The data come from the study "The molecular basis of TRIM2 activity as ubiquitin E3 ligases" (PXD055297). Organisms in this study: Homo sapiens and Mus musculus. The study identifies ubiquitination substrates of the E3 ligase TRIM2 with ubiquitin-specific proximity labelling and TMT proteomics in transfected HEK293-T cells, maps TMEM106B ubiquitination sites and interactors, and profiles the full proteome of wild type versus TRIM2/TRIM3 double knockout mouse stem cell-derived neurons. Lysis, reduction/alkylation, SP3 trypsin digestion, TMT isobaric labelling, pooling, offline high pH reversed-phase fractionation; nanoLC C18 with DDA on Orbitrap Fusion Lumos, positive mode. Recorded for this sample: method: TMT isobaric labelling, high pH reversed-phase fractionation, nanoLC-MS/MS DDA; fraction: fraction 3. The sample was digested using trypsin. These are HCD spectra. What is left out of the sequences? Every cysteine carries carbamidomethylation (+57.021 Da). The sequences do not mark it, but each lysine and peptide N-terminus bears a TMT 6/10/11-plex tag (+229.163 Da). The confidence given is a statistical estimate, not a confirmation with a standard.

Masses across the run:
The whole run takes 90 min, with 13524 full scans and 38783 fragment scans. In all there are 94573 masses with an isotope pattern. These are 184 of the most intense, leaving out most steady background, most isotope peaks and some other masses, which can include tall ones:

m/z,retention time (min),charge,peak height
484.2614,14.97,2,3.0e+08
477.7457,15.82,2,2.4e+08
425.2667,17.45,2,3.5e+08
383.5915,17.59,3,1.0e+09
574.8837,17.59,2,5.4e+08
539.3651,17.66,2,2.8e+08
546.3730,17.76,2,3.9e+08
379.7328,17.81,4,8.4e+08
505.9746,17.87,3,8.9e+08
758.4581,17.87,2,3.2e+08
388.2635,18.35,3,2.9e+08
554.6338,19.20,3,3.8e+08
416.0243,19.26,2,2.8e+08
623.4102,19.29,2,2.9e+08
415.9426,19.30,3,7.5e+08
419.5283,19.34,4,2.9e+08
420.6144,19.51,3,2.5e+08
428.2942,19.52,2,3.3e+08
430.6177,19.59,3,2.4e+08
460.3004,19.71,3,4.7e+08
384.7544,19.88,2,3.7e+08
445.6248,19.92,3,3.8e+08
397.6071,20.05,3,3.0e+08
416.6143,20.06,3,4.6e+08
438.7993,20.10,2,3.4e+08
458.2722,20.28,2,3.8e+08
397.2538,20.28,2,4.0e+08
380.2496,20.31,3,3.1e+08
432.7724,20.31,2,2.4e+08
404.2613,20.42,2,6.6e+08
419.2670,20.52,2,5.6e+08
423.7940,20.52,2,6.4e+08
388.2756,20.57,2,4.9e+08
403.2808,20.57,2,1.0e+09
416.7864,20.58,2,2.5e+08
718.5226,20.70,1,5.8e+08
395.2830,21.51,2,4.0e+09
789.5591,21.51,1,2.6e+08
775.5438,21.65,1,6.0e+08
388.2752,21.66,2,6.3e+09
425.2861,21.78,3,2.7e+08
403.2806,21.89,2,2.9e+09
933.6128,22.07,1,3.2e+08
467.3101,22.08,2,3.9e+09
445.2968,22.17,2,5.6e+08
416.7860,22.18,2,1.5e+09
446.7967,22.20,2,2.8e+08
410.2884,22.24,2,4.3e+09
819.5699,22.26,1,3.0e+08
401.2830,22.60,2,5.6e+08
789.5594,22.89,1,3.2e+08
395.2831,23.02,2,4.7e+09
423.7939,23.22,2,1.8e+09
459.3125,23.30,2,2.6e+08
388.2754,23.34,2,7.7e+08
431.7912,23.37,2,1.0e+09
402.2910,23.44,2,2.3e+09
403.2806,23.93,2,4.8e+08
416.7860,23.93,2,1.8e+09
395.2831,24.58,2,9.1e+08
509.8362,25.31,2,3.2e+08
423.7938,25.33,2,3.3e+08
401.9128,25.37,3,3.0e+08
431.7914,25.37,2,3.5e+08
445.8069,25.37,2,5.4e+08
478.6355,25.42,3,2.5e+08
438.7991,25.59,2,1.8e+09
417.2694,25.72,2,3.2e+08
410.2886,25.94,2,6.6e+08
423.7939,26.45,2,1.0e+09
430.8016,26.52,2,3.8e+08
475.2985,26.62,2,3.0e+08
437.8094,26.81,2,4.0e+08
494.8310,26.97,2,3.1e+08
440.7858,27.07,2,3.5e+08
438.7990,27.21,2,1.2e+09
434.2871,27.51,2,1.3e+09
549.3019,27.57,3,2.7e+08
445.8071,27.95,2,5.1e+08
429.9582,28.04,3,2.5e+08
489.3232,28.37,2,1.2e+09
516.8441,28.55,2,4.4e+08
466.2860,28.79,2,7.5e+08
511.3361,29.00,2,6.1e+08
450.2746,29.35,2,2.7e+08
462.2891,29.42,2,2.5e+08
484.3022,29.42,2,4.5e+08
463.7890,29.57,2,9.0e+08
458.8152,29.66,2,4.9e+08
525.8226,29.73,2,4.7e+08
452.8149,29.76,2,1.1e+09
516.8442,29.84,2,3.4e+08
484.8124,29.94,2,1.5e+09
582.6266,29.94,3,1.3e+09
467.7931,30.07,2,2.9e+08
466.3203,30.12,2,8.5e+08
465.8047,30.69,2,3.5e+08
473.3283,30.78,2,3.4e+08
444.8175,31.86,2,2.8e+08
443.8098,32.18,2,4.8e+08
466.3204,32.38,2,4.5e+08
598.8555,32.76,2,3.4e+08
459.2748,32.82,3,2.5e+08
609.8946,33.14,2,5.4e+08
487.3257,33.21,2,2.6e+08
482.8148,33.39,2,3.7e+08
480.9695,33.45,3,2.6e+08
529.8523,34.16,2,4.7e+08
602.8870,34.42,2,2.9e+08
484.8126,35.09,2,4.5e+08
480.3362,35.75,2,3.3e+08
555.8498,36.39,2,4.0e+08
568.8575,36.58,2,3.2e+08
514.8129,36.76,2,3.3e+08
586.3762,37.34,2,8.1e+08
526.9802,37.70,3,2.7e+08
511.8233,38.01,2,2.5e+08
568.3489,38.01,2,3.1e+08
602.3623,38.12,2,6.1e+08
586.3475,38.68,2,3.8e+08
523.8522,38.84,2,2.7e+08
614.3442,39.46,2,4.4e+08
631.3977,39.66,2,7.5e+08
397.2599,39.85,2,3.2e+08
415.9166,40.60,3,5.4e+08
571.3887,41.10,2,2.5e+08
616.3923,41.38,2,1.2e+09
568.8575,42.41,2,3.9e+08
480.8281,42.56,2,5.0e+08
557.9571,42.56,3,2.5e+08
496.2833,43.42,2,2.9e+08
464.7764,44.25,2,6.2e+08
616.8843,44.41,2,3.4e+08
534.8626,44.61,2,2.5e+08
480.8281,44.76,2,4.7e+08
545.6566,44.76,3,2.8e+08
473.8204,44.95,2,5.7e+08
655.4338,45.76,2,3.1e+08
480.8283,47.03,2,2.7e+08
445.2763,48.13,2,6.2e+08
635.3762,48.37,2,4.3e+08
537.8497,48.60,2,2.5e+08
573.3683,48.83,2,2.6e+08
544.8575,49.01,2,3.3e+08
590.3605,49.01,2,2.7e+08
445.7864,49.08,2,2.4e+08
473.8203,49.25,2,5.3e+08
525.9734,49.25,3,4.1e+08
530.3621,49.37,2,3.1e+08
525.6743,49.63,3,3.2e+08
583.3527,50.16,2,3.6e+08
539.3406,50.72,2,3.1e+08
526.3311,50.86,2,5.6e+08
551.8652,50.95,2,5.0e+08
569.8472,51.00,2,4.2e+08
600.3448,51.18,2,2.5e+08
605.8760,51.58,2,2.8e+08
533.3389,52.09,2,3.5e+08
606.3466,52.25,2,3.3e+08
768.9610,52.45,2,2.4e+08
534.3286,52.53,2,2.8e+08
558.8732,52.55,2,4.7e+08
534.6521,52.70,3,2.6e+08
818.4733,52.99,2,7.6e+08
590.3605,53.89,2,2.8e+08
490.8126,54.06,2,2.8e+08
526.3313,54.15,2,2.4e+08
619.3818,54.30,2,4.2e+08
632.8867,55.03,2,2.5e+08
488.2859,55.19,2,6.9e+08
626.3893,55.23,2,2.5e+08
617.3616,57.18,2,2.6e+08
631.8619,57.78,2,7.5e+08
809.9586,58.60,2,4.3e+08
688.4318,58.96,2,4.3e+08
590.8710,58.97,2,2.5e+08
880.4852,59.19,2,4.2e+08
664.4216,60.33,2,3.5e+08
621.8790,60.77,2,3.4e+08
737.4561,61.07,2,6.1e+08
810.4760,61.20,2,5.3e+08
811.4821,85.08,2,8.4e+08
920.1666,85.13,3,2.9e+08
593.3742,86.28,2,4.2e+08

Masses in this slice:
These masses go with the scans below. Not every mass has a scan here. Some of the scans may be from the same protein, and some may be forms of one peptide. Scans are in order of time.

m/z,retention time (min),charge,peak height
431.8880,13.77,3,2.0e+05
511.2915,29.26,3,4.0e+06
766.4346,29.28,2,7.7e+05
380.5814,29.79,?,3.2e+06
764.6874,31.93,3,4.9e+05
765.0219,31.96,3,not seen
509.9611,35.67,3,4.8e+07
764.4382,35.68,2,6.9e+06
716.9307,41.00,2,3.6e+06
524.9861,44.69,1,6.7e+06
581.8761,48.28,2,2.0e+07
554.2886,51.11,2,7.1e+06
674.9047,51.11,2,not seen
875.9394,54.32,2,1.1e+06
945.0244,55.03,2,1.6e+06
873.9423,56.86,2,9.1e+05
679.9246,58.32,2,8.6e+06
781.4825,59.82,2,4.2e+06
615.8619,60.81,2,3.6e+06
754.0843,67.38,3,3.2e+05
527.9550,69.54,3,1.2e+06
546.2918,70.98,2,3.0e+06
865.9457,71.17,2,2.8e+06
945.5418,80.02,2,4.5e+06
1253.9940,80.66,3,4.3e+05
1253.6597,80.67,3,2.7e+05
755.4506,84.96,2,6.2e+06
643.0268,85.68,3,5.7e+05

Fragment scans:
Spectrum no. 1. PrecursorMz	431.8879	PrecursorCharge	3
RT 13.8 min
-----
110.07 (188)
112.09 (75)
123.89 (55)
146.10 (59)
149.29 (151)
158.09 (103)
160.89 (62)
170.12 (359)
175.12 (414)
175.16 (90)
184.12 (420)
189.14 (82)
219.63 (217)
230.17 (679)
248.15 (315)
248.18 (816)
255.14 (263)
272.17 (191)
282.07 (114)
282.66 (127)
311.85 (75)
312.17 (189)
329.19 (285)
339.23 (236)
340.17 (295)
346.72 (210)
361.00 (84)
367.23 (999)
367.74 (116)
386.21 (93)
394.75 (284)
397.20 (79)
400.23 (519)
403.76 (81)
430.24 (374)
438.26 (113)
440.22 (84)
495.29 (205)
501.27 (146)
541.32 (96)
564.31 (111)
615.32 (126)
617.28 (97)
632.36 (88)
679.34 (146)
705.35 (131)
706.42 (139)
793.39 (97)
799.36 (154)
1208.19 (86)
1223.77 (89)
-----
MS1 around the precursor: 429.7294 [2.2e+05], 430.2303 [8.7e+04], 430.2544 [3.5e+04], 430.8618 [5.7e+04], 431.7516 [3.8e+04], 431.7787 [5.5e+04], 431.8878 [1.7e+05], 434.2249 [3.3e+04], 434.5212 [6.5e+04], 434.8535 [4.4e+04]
Interpretation: HAGS(-h2o)DNATGPR
Est. probability: 0.75
Other contenders: HAGSD(-h2o)NATGPR 0.15
Localization is not certain.
Protein: Vacuolar ATPase assembly protein VMA12 (Vma12, Q5SYH2)
What each peak is under the best match:
110.07 H immonium
112.09 R-NH3 immonium
158.09 y1-NH3
175.12 y1
184.12 b1^2+
219.63 b2^2+
230.17 tag ion
248.15 b3^2+
255.14 y2-NH3
272.17 y2
282.66 b4^2+
312.17 y3-NH3
329.19 y3
339.23 a1
340.17 b5^2+
367.23 b1
397.20 b6^2+
430.24 y4
438.26 b2
495.29 b3
501.27 y5
564.31 b4
615.32 y6
679.34 b5
799.36 y8

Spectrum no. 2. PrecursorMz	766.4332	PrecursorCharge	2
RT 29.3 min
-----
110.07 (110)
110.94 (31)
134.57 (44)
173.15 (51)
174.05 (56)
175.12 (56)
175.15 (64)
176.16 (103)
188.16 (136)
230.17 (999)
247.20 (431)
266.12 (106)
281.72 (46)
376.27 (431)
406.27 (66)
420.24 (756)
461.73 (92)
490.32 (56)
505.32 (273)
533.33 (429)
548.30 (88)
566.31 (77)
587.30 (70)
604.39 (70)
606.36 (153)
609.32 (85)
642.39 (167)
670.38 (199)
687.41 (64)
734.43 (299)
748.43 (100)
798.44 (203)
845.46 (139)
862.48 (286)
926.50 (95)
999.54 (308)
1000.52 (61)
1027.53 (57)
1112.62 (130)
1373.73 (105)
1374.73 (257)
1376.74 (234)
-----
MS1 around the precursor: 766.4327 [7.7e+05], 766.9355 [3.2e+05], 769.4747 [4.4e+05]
Interpretation: W(kyn)LHQQTEK
Est. probability: 0.90
Other contenders: none close
Protein: UDP-glucose:glycoprotein glucosyltransferase 1 (Uggt1, Q6P5E4)
What each peak is:
110.07 H immonium
230.17 tag ion
266.12 int HQ
376.27 y1
420.24 b1
505.32 y2
533.33 b2
548.30 y7-NH3^2+
606.36 y3
642.39 a3
670.38 b3
734.43 y4
798.44 b4
845.46 y5-NH3
862.48 y5
926.50 b5
999.54 y6
1112.62 y7

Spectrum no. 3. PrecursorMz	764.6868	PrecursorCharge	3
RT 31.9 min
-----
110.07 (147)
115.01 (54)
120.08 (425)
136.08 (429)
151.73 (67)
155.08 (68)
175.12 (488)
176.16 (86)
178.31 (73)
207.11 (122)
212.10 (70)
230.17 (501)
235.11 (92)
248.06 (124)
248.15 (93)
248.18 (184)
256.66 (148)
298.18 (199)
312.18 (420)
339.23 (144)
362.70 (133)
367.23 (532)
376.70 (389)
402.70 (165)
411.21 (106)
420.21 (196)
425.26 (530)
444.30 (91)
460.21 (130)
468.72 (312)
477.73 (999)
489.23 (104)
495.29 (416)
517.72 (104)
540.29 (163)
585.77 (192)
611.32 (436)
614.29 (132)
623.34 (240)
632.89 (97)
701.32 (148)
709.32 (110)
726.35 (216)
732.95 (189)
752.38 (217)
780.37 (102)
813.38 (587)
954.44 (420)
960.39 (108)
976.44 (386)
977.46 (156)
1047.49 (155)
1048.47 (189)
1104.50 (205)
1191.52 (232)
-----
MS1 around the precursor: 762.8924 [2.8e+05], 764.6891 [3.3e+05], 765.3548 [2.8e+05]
Interpretation: HQQESDFSGAYSDADLHR
Est. probability: 0.99
Other contenders: none close
Protein: Ubiquitin carboxyl-terminal hydrolase 42 (Usp42, B2RQC2)
What each peak is:
110.07 H immonium
120.08 F immonium
136.08 Y immonium
175.12 y1
207.11 int FS-CO
230.17 tag ion
235.11 int FS
248.15 b2^2+
312.18 y2
339.23 a1
367.23 b1
376.70 b4^2+
411.21 b5-H2O^2+
420.21 b5^2+
425.26 y3
468.72 b6-H2O^2+
477.73 b6^2+
495.29 b2
540.29 y4
585.77 b8-H2O^2+
611.32 y5
614.29 b9-H2O^2+
623.34 b3
709.32 y6-NH3
726.35 y6
752.38 b4
813.38 y7
954.44 b6
976.44 y8
1047.49 y9
1104.50 y10

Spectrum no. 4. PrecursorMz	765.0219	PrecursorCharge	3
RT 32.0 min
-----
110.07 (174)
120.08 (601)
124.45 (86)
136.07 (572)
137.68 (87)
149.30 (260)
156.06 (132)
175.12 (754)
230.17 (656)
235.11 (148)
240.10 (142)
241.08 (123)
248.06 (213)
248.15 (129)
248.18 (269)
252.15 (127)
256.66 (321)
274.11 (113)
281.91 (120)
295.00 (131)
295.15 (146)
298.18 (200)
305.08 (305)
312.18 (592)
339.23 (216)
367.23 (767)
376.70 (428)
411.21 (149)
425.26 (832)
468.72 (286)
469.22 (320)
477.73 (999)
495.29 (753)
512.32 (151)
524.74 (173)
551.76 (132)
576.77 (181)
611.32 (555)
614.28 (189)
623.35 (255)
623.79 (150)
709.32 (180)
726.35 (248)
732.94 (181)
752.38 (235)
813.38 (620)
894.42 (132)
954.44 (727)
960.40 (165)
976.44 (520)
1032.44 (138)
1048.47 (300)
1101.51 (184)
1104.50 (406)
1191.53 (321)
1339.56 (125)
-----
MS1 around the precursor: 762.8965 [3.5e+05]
Interpretation: HQQESDFSGAYSDADLHR isolated at M+1
Est. probability: 0.99
Other contenders: none close
Protein: Ubiquitin carboxyl-terminal hydrolase 42 (Usp42, B2RQC2)
What each peak is:
110.07 H immonium
120.08 F immonium
136.07 Y immonium
175.12 y1
230.17 tag ion
235.11 int FS
248.15 b2^2+
295.15 y2-NH3
312.18 y2
339.23 a1
367.23 b1
376.70 b4^2+
411.21 b5-H2O^2+
425.26 y3
468.72 b6-H2O^2+
469.22 b6-NH3^2+
477.73 b6^2+
495.29 b2
611.32 y5
614.28 b9-H2O^2+
623.35 b3
709.32 y6-NH3
726.35 y6
752.38 b4
813.38 y7
954.44 b6
976.44 y8
1101.51 b7
1104.50 y10
1191.53 y11

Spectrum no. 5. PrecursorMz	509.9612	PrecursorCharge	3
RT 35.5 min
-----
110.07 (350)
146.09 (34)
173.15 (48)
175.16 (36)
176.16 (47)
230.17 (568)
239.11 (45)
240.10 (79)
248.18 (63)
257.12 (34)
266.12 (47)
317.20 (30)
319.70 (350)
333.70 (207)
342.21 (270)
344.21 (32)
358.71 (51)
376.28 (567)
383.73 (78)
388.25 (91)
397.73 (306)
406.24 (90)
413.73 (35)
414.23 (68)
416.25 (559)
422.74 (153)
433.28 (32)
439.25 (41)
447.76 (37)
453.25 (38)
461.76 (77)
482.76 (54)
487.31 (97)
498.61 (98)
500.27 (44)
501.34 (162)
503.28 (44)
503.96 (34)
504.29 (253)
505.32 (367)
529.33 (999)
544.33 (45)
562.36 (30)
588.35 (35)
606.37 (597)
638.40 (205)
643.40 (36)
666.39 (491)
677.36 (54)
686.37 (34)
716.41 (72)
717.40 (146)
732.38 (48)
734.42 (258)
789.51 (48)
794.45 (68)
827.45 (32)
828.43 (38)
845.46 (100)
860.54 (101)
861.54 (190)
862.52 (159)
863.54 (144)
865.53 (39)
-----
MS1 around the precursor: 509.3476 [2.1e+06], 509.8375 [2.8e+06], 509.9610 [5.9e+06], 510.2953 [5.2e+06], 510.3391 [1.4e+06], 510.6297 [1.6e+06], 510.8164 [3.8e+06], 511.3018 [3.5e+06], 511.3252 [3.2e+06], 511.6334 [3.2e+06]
Relative to scan 2, the neutral mass is about 3.99 Da lighter. The peaks in common include that scan's y1, y2, y3 and y4. Moved by the same mass: that scan's b1 to 416.25, b2 to 529.33, b3 to 666.39, b4 to 794.45.
Interpretation: WLHQQTEK
Est. probability: 0.99
Other contenders: none close
Protein: UDP-glucose:glycoprotein glucosyltransferase 1 (Uggt1, Q6P5E4)
What each peak is:
110.07 H immonium
230.17 tag ion
257.12 int QQ
266.12 int HQ
333.70 b3^2+
358.71 y4-H2O^2+
376.28 y1
388.25 a1
397.73 b4^2+
416.25 b1
422.74 y5-H2O^2+
453.25 b5-NH3^2+
461.76 b5^2+
487.31 y2-H2O
500.27 y6^2+
501.34 a2
503.28 b6-H2O^2+
503.96 p-H2O^3+
504.29 p-NH3^3+
505.32 y2
529.33 b2
588.35 y3-H2O
606.37 y3
638.40 a3
666.39 b3
716.41 y4-H2O
717.40 y4-NH3
734.42 y4
794.45 b4
845.46 y5-NH3

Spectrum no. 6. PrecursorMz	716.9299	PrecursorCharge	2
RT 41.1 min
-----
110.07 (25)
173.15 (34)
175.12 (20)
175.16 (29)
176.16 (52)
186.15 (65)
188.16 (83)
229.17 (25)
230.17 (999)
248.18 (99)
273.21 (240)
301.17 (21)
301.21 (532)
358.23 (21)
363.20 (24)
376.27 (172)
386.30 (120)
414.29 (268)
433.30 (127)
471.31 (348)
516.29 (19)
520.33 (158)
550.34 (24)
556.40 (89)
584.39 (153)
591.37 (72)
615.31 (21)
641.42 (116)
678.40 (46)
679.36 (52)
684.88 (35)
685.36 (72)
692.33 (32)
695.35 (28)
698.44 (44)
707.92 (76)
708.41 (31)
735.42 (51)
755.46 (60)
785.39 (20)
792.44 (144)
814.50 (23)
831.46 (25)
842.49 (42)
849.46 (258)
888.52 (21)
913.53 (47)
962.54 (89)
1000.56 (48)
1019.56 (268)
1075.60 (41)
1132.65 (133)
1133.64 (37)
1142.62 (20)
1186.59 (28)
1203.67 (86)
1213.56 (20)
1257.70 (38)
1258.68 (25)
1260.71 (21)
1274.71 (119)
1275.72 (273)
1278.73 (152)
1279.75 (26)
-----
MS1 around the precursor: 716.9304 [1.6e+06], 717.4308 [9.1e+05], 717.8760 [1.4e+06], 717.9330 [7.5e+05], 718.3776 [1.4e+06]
Interpretation: AIGLGGGSASGK
Est. probability: 0.99
Other contenders: none close
Protein: Uridine-cytidine kinase-like 1 (Uckl1, Q91YL3)
What each peak is:
230.17 tag ion
273.21 a1
301.21 b1
376.27 y1
386.30 a2
414.29 b2
433.30 y2
471.31 b3
520.33 y3
556.40 a4
584.39 b4
591.37 y4
641.42 b5
678.40 y5
698.44 b6
707.92 p-H2O^2+
708.41 p-NH3^2+
735.42 y6
755.46 b7
792.44 y7
814.50 a8
831.46 y8-H2O
842.49 b8
849.46 y8
913.53 b9
962.54 y9
1000.56 b10
1019.56 y10
1132.65 y11

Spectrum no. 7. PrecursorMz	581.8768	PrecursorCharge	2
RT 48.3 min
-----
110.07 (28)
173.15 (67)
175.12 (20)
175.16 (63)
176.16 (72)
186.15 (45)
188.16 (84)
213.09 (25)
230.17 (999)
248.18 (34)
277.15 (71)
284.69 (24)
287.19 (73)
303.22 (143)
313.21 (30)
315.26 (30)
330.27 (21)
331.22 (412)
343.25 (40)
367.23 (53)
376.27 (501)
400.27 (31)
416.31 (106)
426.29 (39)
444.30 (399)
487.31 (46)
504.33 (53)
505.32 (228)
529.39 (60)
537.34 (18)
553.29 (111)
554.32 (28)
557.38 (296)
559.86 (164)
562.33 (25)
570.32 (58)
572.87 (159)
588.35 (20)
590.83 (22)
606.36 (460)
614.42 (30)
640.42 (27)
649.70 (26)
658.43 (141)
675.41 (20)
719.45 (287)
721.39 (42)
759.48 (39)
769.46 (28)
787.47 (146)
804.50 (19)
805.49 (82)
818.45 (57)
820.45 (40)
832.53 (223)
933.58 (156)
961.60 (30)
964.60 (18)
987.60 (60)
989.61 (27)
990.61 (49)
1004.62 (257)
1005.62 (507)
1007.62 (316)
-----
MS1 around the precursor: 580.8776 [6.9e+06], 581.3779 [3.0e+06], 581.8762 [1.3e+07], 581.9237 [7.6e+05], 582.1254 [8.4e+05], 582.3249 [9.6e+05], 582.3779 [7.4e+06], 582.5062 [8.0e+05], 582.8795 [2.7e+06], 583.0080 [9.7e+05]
Interpretation: unknown

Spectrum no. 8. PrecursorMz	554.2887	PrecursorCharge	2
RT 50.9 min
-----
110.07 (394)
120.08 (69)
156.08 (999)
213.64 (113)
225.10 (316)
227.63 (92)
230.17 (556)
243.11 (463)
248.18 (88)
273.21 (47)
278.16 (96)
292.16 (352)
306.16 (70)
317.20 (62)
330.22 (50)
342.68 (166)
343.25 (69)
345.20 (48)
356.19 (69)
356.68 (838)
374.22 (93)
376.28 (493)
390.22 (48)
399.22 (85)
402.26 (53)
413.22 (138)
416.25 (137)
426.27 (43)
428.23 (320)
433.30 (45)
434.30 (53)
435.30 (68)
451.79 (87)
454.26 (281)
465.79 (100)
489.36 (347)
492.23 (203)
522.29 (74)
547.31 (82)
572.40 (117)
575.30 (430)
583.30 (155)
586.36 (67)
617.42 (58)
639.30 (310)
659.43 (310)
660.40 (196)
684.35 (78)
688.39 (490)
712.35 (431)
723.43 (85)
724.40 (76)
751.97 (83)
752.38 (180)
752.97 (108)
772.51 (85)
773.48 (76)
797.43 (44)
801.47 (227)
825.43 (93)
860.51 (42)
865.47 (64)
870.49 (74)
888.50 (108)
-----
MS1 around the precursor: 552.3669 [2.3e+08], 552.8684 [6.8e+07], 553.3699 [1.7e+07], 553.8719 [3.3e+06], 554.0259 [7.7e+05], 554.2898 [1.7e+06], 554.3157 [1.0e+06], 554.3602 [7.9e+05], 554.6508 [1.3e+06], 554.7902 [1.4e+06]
Interpretation: M(ox)DFILSH
Est. probability: 0.98
Other contenders: none close
Protein: UDP-glucose:glycoprotein glucosyltransferase 1 (Uggt1, Q6P5E4)
What each peak is:
110.07 H immonium
120.08 F immonium
156.08 y1
225.10 y2-H2O
230.17 tag ion
243.11 y2
356.19 y3
428.23 b2-CH4SO
492.23 b2
522.29 p-CH4SO^2+
575.30 b3-CH4SO
639.30 b3
688.39 b4-CH4SO
752.38 b4
801.47 b5-CH4SO
865.47 b5
888.50 b6-CH4SO

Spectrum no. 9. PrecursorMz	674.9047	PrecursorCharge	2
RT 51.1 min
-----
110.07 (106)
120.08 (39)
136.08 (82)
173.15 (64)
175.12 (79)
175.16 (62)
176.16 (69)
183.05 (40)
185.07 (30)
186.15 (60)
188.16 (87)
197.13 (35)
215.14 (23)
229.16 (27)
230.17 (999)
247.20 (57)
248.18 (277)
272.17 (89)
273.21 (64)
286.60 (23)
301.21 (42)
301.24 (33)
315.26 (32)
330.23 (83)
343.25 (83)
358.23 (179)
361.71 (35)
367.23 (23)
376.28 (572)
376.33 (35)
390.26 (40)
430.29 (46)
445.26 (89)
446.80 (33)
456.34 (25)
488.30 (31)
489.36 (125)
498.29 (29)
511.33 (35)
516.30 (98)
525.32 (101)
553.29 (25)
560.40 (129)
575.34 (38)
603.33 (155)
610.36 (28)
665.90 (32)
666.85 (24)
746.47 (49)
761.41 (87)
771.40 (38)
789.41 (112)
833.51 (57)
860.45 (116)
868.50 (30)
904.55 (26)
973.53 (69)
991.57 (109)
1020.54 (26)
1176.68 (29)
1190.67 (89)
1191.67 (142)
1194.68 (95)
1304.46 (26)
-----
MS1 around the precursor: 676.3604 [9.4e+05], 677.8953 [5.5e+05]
Interpretation: QSASWALK
Est. probability: 0.99
Other contenders: none close
Protein: Tetratricopeptide repeat protein 14 (Ttc14, Q9CSP9)
What each peak is:
230.17 tag ion
330.23 a1
358.23 b1
376.28 y1
445.26 b2
488.30 a3
489.36 y2
498.29 b3-H2O
516.30 b3
560.40 y3
603.33 b4
665.90 p-H2O^2+
746.47 y4
761.41 a5
771.40 b5-H2O
789.41 b5
833.51 y5
860.45 b6
904.55 y6
973.53 b7
991.57 y7

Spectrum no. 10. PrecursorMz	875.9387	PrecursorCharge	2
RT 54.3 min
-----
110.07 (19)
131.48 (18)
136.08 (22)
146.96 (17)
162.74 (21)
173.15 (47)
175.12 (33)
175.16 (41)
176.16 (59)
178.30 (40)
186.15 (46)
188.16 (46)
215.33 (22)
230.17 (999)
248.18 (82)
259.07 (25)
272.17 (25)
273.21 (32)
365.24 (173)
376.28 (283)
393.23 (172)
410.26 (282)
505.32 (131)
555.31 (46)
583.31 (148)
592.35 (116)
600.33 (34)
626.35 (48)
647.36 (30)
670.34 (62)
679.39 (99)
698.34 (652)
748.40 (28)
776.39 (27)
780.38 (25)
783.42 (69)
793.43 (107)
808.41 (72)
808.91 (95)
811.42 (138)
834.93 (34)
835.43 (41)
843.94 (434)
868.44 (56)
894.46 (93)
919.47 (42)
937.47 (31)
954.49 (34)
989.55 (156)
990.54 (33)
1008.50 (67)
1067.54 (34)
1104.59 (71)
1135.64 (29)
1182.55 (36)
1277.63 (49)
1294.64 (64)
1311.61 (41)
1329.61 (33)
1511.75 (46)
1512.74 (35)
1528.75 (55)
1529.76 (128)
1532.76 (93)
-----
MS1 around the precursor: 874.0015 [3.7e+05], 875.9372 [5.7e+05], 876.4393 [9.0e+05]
Interpretation: YW(kyn)DLM(ox)NSSEK
Est. probability: 0.90
Other contenders: none close
Protein: GTP-binding protein 4 (Gtpbp4, Q99ME9)
What each peak is:
136.08 Y immonium
230.17 tag ion
365.24 a1
376.28 y1
393.23 b1
505.32 y2
555.31 a2
583.31 b2
592.35 y3
670.34 a3
679.39 y4
698.34 b3
776.39 y5-NH3
783.42 a4
793.43 y5
811.42 b4
843.94 p-CH4SO^2+
894.46 b5-CH4SO
989.55 y7-CH4SO
1008.50 b6-CH4SO
1294.64 y9-CH4SO
1311.61 b9-CH4SO

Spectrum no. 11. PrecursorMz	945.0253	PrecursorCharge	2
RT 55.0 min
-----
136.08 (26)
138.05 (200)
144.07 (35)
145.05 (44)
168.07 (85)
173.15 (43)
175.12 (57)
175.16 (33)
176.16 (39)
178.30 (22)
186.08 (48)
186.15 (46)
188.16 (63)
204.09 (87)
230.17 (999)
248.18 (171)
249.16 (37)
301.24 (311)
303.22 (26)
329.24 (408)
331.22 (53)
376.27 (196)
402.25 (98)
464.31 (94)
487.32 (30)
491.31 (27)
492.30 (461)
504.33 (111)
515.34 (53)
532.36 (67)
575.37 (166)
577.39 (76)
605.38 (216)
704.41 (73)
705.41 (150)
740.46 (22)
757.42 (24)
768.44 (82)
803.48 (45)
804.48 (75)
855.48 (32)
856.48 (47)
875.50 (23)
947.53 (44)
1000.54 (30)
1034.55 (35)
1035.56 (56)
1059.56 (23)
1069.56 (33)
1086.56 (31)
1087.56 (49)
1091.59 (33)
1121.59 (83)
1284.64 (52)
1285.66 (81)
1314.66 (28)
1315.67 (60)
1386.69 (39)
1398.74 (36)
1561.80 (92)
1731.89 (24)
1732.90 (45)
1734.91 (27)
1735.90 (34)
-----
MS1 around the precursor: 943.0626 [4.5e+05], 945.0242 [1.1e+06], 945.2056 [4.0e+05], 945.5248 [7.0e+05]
Interpretation: VYIYSSGSVEAQK
Est. probability: 0.99
Other contenders: none close
Protein: Enolase-phosphatase E1 (Enoph1, Q8BGB7)
What each peak is:
136.08 Y immonium
230.17 tag ion
301.24 a1
329.24 b1
376.27 y1
464.31 a2
487.32 y2-NH3
492.30 b2
504.33 y2
575.37 y3
577.39 a3
605.38 b3
704.41 y4
740.46 a4
768.44 b4
803.48 y5
855.48 b5
947.53 y7
1034.55 y8
1086.56 b8
1121.59 y9
1284.64 y10
1285.66 y10 M+1
1314.66 b10

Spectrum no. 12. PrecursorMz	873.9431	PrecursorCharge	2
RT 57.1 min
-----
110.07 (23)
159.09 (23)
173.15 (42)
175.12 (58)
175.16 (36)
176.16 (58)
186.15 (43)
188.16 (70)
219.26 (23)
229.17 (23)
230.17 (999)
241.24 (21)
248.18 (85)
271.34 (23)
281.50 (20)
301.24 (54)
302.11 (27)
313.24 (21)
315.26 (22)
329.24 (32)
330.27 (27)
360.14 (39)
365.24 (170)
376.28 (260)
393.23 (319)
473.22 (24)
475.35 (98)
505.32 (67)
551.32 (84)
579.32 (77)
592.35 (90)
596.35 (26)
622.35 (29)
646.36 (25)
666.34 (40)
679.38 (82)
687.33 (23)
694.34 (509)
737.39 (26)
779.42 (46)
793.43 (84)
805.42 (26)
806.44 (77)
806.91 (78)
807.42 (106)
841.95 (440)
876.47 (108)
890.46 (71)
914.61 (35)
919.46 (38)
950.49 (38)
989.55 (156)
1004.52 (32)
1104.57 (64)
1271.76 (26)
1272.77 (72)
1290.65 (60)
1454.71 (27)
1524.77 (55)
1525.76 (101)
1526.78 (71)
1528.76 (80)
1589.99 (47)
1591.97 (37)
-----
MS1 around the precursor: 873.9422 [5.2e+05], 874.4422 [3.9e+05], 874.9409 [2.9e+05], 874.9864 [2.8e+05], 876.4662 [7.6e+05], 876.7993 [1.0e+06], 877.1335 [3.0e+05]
Relative to scan 10, this peptide measures about 3.99 Da lighter. Shared peaks include that scan's b1, y1, y2, y3, y4 and y5. Shifted by that mass: that scan's b2 to 579.32, b3 to 694.34, b4 to 807.42.
Interpretation: YWDLM(ox)NSSEK
Est. probability: 0.99
Other contenders: none close
Protein: GTP-binding protein 4 (Gtpbp4, Q99ME9)
What each peak is:
159.09 W immonium
230.17 tag ion
365.24 a1
376.28 y1
393.23 b1
505.32 y2
551.32 a2
579.32 b2
592.35 y3
666.34 a3
679.38 y4
694.34 b3
793.43 y5
807.42 b4
841.95 p-CH4SO^2+
876.47 y6-CH4SO
890.46 b5-CH4SO
989.55 y7-CH4SO
1104.57 y8-CH4SO
1290.65 y9-CH4SO

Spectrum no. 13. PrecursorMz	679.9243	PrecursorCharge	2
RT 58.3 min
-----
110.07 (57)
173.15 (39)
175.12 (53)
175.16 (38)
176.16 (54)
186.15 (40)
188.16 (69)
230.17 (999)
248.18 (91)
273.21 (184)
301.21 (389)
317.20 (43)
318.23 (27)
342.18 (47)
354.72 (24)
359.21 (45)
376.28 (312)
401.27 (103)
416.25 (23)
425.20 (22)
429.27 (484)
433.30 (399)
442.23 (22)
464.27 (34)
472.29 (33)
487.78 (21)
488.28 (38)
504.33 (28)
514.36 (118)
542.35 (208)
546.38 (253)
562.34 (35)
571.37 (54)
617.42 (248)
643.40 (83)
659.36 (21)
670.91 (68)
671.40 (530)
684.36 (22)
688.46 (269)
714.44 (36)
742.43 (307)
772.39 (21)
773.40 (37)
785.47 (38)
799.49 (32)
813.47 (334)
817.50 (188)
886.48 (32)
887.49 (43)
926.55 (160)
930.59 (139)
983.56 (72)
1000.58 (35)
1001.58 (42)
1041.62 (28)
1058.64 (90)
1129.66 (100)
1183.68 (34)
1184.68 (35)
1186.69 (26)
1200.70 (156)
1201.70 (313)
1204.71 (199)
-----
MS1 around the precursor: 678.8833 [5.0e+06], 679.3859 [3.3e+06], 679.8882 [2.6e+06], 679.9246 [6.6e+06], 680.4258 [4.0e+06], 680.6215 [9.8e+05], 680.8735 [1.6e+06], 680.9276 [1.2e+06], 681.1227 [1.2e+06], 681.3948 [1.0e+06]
Interpretation: AQLEAALGK
Est. probability: 0.99
Other contenders: none close
Protein: Vacuolar ATPase assembly protein VMA12 (Vma12, Q5SYH2)
What each peak is:
230.17 tag ion
273.21 a1
301.21 b1
376.28 y1
401.27 a2
429.27 b2
433.30 y2
442.23 int QLEA
514.36 a3
542.35 b3
546.38 y3
617.42 y4
643.40 a4
671.40 b4
688.46 y5
714.44 a5
742.43 b5
785.47 a6
799.49 y6-H2O
813.47 b6
817.50 y6
926.55 b7
930.59 y7
1041.62 y8-NH3
1058.64 y8

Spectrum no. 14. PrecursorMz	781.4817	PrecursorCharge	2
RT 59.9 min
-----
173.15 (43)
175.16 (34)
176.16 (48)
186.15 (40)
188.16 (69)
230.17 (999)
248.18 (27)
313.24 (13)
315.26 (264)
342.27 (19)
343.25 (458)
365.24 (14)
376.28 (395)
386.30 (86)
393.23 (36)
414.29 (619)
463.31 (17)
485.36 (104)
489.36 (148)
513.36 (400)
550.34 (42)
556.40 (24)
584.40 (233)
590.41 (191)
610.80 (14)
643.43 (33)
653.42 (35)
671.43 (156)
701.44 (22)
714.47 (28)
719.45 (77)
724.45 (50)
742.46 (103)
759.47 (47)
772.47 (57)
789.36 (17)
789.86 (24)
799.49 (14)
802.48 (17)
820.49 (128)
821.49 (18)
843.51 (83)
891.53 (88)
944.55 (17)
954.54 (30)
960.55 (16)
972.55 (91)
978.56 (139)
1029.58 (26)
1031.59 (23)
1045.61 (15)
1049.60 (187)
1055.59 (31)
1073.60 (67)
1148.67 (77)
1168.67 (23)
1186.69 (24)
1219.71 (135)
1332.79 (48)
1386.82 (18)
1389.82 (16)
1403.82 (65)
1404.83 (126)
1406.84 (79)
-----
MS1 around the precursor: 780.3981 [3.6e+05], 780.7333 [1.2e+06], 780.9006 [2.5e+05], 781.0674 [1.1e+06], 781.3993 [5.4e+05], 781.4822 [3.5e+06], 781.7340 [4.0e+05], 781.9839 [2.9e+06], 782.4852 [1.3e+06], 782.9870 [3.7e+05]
Interpretation: LAVASATETLK
Est. probability: 0.99
Other contenders: none close
Protein: DnaJ heat shock protein family (Hsp40) member C13 (Dnajc13, D4AFX7)
What each peak is:
230.17 tag ion
315.26 a1
343.25 b1
376.28 y1
386.30 a2
414.29 b2
485.36 a3
489.36 y2
513.36 b3
556.40 a4
584.40 b4
590.41 y3
643.43 a5
653.42 b5-H2O
671.43 b5
701.44 y4-H2O
714.47 a6
719.45 y4
724.45 b6-H2O
742.46 b6
772.47 p-H2O^2+
802.48 y5-H2O
820.49 y5
843.51 b7
891.53 y6
944.55 a8
954.54 b8-H2O
960.55 y7-H2O
972.55 b8
978.56 y7
1031.59 y8-H2O
1045.61 a9
1049.60 y8
1055.59 b9-H2O
1073.60 b9
1148.67 y9
1168.67 b10-H2O
1186.69 b10
1219.71 y10

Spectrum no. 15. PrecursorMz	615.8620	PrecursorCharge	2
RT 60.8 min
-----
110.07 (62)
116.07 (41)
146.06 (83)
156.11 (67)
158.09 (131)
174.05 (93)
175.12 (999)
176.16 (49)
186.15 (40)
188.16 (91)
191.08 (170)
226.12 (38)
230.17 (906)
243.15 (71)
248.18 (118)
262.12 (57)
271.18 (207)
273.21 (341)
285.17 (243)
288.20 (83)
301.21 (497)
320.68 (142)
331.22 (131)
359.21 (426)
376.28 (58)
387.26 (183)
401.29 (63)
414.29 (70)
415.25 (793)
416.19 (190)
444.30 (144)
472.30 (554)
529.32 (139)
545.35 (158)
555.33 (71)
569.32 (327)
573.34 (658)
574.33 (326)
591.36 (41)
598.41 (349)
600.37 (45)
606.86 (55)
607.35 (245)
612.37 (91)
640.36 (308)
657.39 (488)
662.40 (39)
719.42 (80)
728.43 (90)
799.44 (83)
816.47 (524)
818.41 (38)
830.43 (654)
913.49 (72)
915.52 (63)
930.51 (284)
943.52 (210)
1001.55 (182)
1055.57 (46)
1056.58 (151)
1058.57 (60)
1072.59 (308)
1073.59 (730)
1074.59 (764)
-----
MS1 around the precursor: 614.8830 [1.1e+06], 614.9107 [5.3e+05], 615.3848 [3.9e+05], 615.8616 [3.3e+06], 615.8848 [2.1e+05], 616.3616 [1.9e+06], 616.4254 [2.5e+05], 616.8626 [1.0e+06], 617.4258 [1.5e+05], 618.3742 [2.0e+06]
Interpretation: ANPGAW(kyn)ILR
Est. probability: 0.90
Other contenders: none close
Protein: UDP-glucose:glycoprotein glucosyltransferase 1 (Uggt1, Q6P5E4) (or a close relative)
What each peak is:
158.09 y1-NH3
175.12 y1
226.12 int PGA
230.17 tag ion
262.12 int AW(kyn)
271.18 y2-NH3
273.21 a1
288.20 y2
301.21 b1
387.26 a2
401.29 y3
415.25 b2
416.19 int PGAW(kyn)
569.32 b4
574.33 y4-NH3
591.36 y4
607.35 p-NH3^2+
612.37 a5
640.36 b5
662.40 y5
719.42 y6
799.44 y7-NH3
816.47 y7
830.43 b6
913.49 y8-NH3
915.52 a7
930.51 y8
943.52 b7

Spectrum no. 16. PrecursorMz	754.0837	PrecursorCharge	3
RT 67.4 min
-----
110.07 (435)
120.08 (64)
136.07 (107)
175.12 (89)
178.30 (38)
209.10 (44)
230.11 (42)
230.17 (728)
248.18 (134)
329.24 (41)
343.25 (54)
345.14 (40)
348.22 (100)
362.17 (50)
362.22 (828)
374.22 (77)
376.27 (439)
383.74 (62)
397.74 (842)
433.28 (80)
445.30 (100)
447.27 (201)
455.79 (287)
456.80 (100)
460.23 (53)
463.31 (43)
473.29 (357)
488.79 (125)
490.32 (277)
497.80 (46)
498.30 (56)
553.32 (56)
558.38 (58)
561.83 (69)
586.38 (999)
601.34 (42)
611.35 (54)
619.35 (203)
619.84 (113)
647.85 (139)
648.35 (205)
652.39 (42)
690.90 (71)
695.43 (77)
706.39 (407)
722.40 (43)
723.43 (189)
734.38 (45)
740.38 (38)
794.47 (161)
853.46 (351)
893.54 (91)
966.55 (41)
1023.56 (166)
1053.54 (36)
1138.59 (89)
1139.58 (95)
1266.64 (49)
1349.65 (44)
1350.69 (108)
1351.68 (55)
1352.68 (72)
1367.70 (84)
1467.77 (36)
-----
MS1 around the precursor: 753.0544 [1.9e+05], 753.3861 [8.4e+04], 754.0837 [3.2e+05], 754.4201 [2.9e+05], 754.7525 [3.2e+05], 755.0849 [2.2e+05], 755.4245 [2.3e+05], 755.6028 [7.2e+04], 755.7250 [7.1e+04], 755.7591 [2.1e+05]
Interpretation: SGVLHAVTQDGLFSENK
Est. probability: 0.99
Other contenders: none close
Protein: DnaJ heat shock protein family (Hsp40) member C13 (Dnajc13, D4AFX7)
What each peak is:
110.07 H immonium
120.08 F immonium
209.10 int HA
230.11 int TQ
230.17 tag ion
345.14 int TQD
362.22 b5^2+
374.22 b2
376.27 y1
397.74 b6^2+
445.30 a3
447.27 b7^2+
473.29 b3
488.79 b8-H2O^2+
490.32 y2
497.80 b8^2+
498.30 b8^2+ M+1
558.38 a4
561.83 b9^2+
586.38 b4
647.85 b11^2+
648.35 b11^2+ M+1
706.39 y4
723.43 b5
794.47 b6
853.46 y5
893.54 b7
966.55 y6
1023.56 y7
1138.59 y8
1139.58 y8 M+1
1266.64 y9
1367.70 y10

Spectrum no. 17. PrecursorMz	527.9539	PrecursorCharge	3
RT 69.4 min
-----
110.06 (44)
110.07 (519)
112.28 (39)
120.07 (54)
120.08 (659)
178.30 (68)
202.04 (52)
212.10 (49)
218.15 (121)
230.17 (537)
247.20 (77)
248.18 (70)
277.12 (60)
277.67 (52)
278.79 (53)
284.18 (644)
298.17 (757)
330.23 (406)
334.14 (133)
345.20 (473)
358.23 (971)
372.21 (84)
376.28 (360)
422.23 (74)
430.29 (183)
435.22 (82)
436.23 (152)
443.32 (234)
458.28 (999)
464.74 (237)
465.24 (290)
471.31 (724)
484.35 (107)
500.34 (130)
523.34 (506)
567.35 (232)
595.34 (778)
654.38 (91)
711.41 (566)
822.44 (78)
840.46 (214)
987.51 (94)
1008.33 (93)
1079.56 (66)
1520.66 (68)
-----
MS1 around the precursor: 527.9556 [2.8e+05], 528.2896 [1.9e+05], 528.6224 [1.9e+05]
Interpretation: DLHFEGMFK
Est. probability: 0.99
Other contenders: none close
Protein: ER membrane protein complex subunit 3 (Emc3, Q99KI3)
What each peak is:
110.07 H immonium
120.08 F immonium
230.17 tag ion
277.12 int FE
298.17 b3^2+
334.14 int FEG
345.20 b1
376.28 y1
430.29 a2
436.23 b5^2+
458.28 b2
464.74 b6^2+
523.34 y2
567.35 a3
595.34 b3
654.38 y3
711.41 y4
822.44 y5-H2O
840.46 y5
987.51 y6

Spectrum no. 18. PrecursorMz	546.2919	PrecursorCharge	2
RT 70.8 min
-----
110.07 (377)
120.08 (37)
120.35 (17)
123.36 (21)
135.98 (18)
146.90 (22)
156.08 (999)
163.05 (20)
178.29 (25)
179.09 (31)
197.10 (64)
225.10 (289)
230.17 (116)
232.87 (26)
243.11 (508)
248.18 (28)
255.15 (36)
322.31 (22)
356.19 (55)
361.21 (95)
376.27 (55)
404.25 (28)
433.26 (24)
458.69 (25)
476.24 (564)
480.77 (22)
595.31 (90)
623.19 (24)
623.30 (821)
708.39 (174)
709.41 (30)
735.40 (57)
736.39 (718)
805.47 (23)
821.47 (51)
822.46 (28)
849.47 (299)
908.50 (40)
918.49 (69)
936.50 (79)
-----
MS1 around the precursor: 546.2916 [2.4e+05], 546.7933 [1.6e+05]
Against scan 8, this peptide measures about 15.99 Da lighter. Shared peaks include that scan's y1, y2 and y3. Shifted by that mass: that scan's b2 to 476.24, b3 to 623.30, b4 to 736.39, b5 to 849.47.
Interpretation: MDFILSH
Est. probability: 0.99
Other contenders: none close
Protein: UDP-glucose:glycoprotein glucosyltransferase 1 (Uggt1, Q6P5E4)
What each peak is:
110.07 H immonium
120.08 F immonium
156.08 y1
225.10 y2-H2O
230.17 tag ion
243.11 y2
356.19 y3
361.21 b1
476.24 b2
595.31 a3
623.30 b3
708.39 a4
736.39 b4
821.47 a5
849.47 b5
908.50 a6
918.49 b6-H2O
936.50 b6

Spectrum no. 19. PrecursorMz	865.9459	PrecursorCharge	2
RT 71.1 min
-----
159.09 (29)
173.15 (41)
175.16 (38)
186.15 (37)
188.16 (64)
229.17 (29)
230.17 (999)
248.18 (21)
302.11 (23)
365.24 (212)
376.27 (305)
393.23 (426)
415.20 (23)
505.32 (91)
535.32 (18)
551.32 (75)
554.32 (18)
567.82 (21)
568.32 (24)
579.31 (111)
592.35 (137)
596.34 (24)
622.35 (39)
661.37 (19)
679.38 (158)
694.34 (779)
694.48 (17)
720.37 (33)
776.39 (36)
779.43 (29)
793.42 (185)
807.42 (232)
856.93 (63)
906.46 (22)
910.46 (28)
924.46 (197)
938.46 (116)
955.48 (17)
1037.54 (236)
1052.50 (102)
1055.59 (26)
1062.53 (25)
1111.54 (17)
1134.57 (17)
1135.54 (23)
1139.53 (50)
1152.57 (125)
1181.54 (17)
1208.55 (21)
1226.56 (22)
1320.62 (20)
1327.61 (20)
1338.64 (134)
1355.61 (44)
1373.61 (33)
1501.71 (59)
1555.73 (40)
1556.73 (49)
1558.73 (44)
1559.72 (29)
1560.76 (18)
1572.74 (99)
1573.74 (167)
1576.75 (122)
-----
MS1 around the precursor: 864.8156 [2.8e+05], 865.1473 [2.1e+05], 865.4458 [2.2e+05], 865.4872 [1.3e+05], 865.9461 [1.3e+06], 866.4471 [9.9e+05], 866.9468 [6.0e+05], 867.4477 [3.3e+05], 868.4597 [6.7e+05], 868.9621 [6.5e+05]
Relative to scan 12, the neutral mass is about 15.99 Da lighter. The peaks in common include scan 12's b2, b3, b4, y1, y2, y3, y4 and y5.
Interpretation: YWDLMNSSEK
Est. probability: 0.99
Other contenders: none close
Protein: GTP-binding protein 4 (Gtpbp4, Q99ME9)
What each peak is:
159.09 W immonium
230.17 tag ion
302.11 int WD
365.24 a1
376.27 y1
393.23 b1
415.20 int WDL
505.32 y2
551.32 a2
579.31 b2
592.35 y3
661.37 y4-H2O
679.38 y4
694.34 b3
776.39 y5-NH3
779.43 a4
793.42 y5
807.42 b4
856.93 p-H2O^2+
910.46 a5
924.46 y6
938.46 b5
1037.54 y7
1052.50 b6
1111.54 a7
1134.57 y8-H2O
1135.54 y8-NH3
1139.53 b7
1152.57 y8
1208.55 b8-H2O
1226.56 b8
1327.61 a9
1338.64 y9
1355.61 b9

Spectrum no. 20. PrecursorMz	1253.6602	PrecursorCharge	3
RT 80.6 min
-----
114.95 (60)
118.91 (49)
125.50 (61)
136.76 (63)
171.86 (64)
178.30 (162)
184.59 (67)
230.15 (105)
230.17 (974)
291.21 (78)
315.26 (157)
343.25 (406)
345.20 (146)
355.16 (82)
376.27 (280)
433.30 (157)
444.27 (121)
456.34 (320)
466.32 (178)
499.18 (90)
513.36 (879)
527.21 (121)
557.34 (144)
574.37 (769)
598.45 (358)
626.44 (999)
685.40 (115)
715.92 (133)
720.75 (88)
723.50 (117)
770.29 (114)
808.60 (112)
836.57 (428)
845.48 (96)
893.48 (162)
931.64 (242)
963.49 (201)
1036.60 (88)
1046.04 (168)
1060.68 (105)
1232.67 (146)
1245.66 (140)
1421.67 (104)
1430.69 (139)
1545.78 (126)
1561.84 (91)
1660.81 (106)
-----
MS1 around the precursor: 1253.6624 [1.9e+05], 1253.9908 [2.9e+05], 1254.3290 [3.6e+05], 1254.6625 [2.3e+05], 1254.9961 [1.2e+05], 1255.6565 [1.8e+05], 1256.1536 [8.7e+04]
Interpretation: LLGLPLPEQGDQDGSQEEEM(ox)SSLEKPTK
Est. probability: 0.90
Other contenders: none close
Protein: Nucleolar protein 12 (Nol12, Q8BG17)
What each peak is:
230.17 tag ion
315.26 a1
343.25 b1
355.16 int PEQ
376.27 y1
456.34 b2
466.32 y4^2+
513.36 b3
527.21 int PEQGD
557.34 y3-NH3
574.37 y3
598.45 a4
626.44 b4
723.50 b5
836.57 b6
931.64 y4
1060.68 y5

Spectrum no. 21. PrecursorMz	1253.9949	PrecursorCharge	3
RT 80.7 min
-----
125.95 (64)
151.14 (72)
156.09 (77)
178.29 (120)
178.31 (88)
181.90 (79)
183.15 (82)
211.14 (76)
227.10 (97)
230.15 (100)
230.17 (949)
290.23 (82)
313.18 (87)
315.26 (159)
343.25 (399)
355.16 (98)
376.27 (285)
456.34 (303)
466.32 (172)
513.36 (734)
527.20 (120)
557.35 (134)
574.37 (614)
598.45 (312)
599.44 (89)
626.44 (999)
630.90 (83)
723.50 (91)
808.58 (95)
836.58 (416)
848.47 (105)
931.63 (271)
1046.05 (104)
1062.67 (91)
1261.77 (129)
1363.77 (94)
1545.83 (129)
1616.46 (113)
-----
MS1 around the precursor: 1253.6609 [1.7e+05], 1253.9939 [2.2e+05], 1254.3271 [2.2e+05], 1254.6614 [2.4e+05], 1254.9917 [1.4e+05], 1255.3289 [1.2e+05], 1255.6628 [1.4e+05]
Interpretation: LLGLPLPEQGDQDGSQEEEM(ox)SSLEKPTK isolated at M+1
Est. probability: 0.85
Other contenders: none close
Protein: Nucleolar protein 12 (Nol12, Q8BG17)
What each peak is:
183.15 int LP-CO
211.14 int LP
227.10 int PE
230.17 tag ion
315.26 a1
343.25 b1
355.16 int PEQ
376.27 y1
456.34 b2
466.32 y4^2+
513.36 b3
557.35 y3-NH3
574.37 y3
598.45 a4
626.44 b4
630.90 y7^2+
723.50 b5
808.58 a6
836.58 b6
931.63 y4
1062.67 b8

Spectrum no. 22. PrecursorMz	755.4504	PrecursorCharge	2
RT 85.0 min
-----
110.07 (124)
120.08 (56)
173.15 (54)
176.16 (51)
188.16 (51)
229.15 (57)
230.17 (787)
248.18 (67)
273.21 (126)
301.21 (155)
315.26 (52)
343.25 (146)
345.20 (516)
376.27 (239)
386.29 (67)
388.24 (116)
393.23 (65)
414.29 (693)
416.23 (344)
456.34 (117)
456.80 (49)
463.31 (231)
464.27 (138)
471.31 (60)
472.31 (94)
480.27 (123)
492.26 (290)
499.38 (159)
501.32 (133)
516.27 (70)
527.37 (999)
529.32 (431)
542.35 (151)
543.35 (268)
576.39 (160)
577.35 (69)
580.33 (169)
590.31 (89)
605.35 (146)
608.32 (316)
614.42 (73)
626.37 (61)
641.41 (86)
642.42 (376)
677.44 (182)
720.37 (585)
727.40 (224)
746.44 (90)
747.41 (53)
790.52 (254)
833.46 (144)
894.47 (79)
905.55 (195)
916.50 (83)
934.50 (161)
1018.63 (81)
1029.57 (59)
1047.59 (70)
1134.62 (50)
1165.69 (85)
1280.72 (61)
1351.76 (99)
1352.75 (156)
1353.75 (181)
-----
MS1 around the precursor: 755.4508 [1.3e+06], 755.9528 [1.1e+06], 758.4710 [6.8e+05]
Interpretation: DFIDLTLSK
Est. probability: 0.99
Other contenders: none close
Protein: GTP-binding protein 4 (Gtpbp4, Q99ME9)
What each peak is:
120.08 F immonium
230.17 tag ion
345.20 b1
376.27 y1
463.31 y2
464.27 a2
492.26 b2
576.39 y3
577.35 a3
605.35 b3
677.44 y4
720.37 b4
746.44 p-H2O^2+
790.52 y5
833.46 b5
905.55 y6
916.50 b6-H2O
934.50 b6
1018.63 y7
1029.57 b7-H2O
1047.59 b7
1134.62 b8
1165.69 y8

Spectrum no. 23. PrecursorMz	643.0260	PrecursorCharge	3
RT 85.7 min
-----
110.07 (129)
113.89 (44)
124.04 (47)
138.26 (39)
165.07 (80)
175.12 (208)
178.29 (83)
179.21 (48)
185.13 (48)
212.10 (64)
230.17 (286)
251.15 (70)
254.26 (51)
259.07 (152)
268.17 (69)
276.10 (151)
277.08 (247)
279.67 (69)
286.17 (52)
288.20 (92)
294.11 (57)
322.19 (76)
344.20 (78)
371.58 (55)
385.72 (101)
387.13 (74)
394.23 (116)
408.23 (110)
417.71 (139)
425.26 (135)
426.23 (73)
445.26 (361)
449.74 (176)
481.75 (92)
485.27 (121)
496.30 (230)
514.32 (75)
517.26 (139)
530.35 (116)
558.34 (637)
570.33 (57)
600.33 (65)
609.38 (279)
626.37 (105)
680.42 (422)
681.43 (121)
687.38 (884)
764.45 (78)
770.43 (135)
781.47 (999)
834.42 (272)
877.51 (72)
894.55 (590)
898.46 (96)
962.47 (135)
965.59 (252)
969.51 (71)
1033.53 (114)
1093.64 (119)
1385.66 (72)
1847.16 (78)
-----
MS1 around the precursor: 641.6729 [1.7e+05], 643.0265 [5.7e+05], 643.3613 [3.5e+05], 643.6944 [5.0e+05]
Interpretation: NTIEM(ox)QAITALAHLR
Est. probability: 0.99
Other contenders: none close
Protein: GTP-binding protein 4 (Gtpbp4, Q99ME9)
What each peak is:
110.07 H immonium
175.12 y1
185.13 int AI
230.17 tag ion
251.15 int HL
259.07 int EM(ox)-H2O
268.17 int AIT-H2O
276.10 int M(ox)Q
277.08 int EM(ox)
286.17 int AIT
288.20 y2
322.19 int LAH
408.23 y3-NH3
425.26 y3
445.26 b2
496.30 y4
530.35 a3
558.34 b3
609.38 y5
680.42 y6
687.38 b4
770.43 b5-CH4SO
781.47 y7
834.42 b5
894.55 y8
962.47 b6
965.59 y9
1093.64 y10

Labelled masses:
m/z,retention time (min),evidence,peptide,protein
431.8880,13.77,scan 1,HAGS(-h2o)DNATGPR (site uncertain),Vma12
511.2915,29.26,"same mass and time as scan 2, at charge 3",W(kyn)LHQQTEK,Uggt1
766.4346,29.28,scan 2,W(kyn)LHQQTEK,Uggt1
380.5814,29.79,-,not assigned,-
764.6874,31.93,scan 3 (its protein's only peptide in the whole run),HQQESDFSGAYSDADLHR,Usp42 (rests on one peptide)
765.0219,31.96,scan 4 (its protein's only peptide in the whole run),HQQESDFSGAYSDADLHR isolated at M+1,Usp42 (rests on one peptide)
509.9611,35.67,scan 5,WLHQQTEK,Uggt1
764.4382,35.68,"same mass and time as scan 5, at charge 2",WLHQQTEK,Uggt1
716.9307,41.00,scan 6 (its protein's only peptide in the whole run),AIGLGGGSASGK,Uckl1 (rests on one peptide)
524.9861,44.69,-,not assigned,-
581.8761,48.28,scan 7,not assigned,-
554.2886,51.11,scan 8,M(ox)DFILSH,Uggt1
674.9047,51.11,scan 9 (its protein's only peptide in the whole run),QSASWALK,Ttc14 (rests on one peptide)
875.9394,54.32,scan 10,YW(kyn)DLM(ox)NSSEK,Gtpbp4
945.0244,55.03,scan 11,VYIYSSGSVEAQK,Enoph1
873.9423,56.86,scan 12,YWDLM(ox)NSSEK,Gtpbp4
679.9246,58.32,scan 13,AQLEAALGK,Vma12
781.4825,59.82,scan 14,LAVASATETLK,Dnajc13
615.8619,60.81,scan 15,ANPGAW(kyn)ILR,Uggt1 (or a close relative)
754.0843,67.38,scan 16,SGVLHAVTQDGLFSENK,Dnajc13
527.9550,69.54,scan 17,DLHFEGMFK,Emc3
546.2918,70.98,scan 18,MDFILSH,Uggt1
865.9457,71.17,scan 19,YWDLMNSSEK,Gtpbp4
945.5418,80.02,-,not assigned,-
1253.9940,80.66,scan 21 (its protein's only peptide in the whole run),LLGLPLPEQGDQDGSQEEEM(ox)SSLEKPTK isolated at M+1,Nol12 (rests on one peptide)
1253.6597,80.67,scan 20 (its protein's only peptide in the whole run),LLGLPLPEQGDQDGSQEEEM(ox)SSLEKPTK,Nol12 (rests on one peptide)
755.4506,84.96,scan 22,DFIDLTLSK,Gtpbp4
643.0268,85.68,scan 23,NTIEM(ox)QAITALAHLR,Gtpbp4

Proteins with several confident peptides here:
- Scans 1 and 13: 2 peptides of Vacuolar ATPase assembly protein VMA12 (Vma12, Q5SYH2). These scans cover residues 32-40 and 42-52 of its 208 residues.
- Scans 2, 5, 8, 15 and 18: 3 peptides of UDP-glucose:glycoprotein glucosyltransferase 1 (Uggt1, Q6P5E4). These scans cover residues 870-876, 1158-1166 and 1324-1331 of its 1551 residues. 1 of the peptides could also come from a close relative.
- Scans 10, 12, 19, 22 and 23: 3 peptides of GTP-binding protein 4 (Gtpbp4, Q99ME9). These scans cover residues 17-25, 234-248 and 416-425 of its 634 residues.
- Scans 14 and 16: 2 peptides of DnaJ heat shock protein family (Hsp40) member C13 (Dnajc13, D4AFX7). These scans cover residues 384-400 and 1626-1636 of its 2248 residues.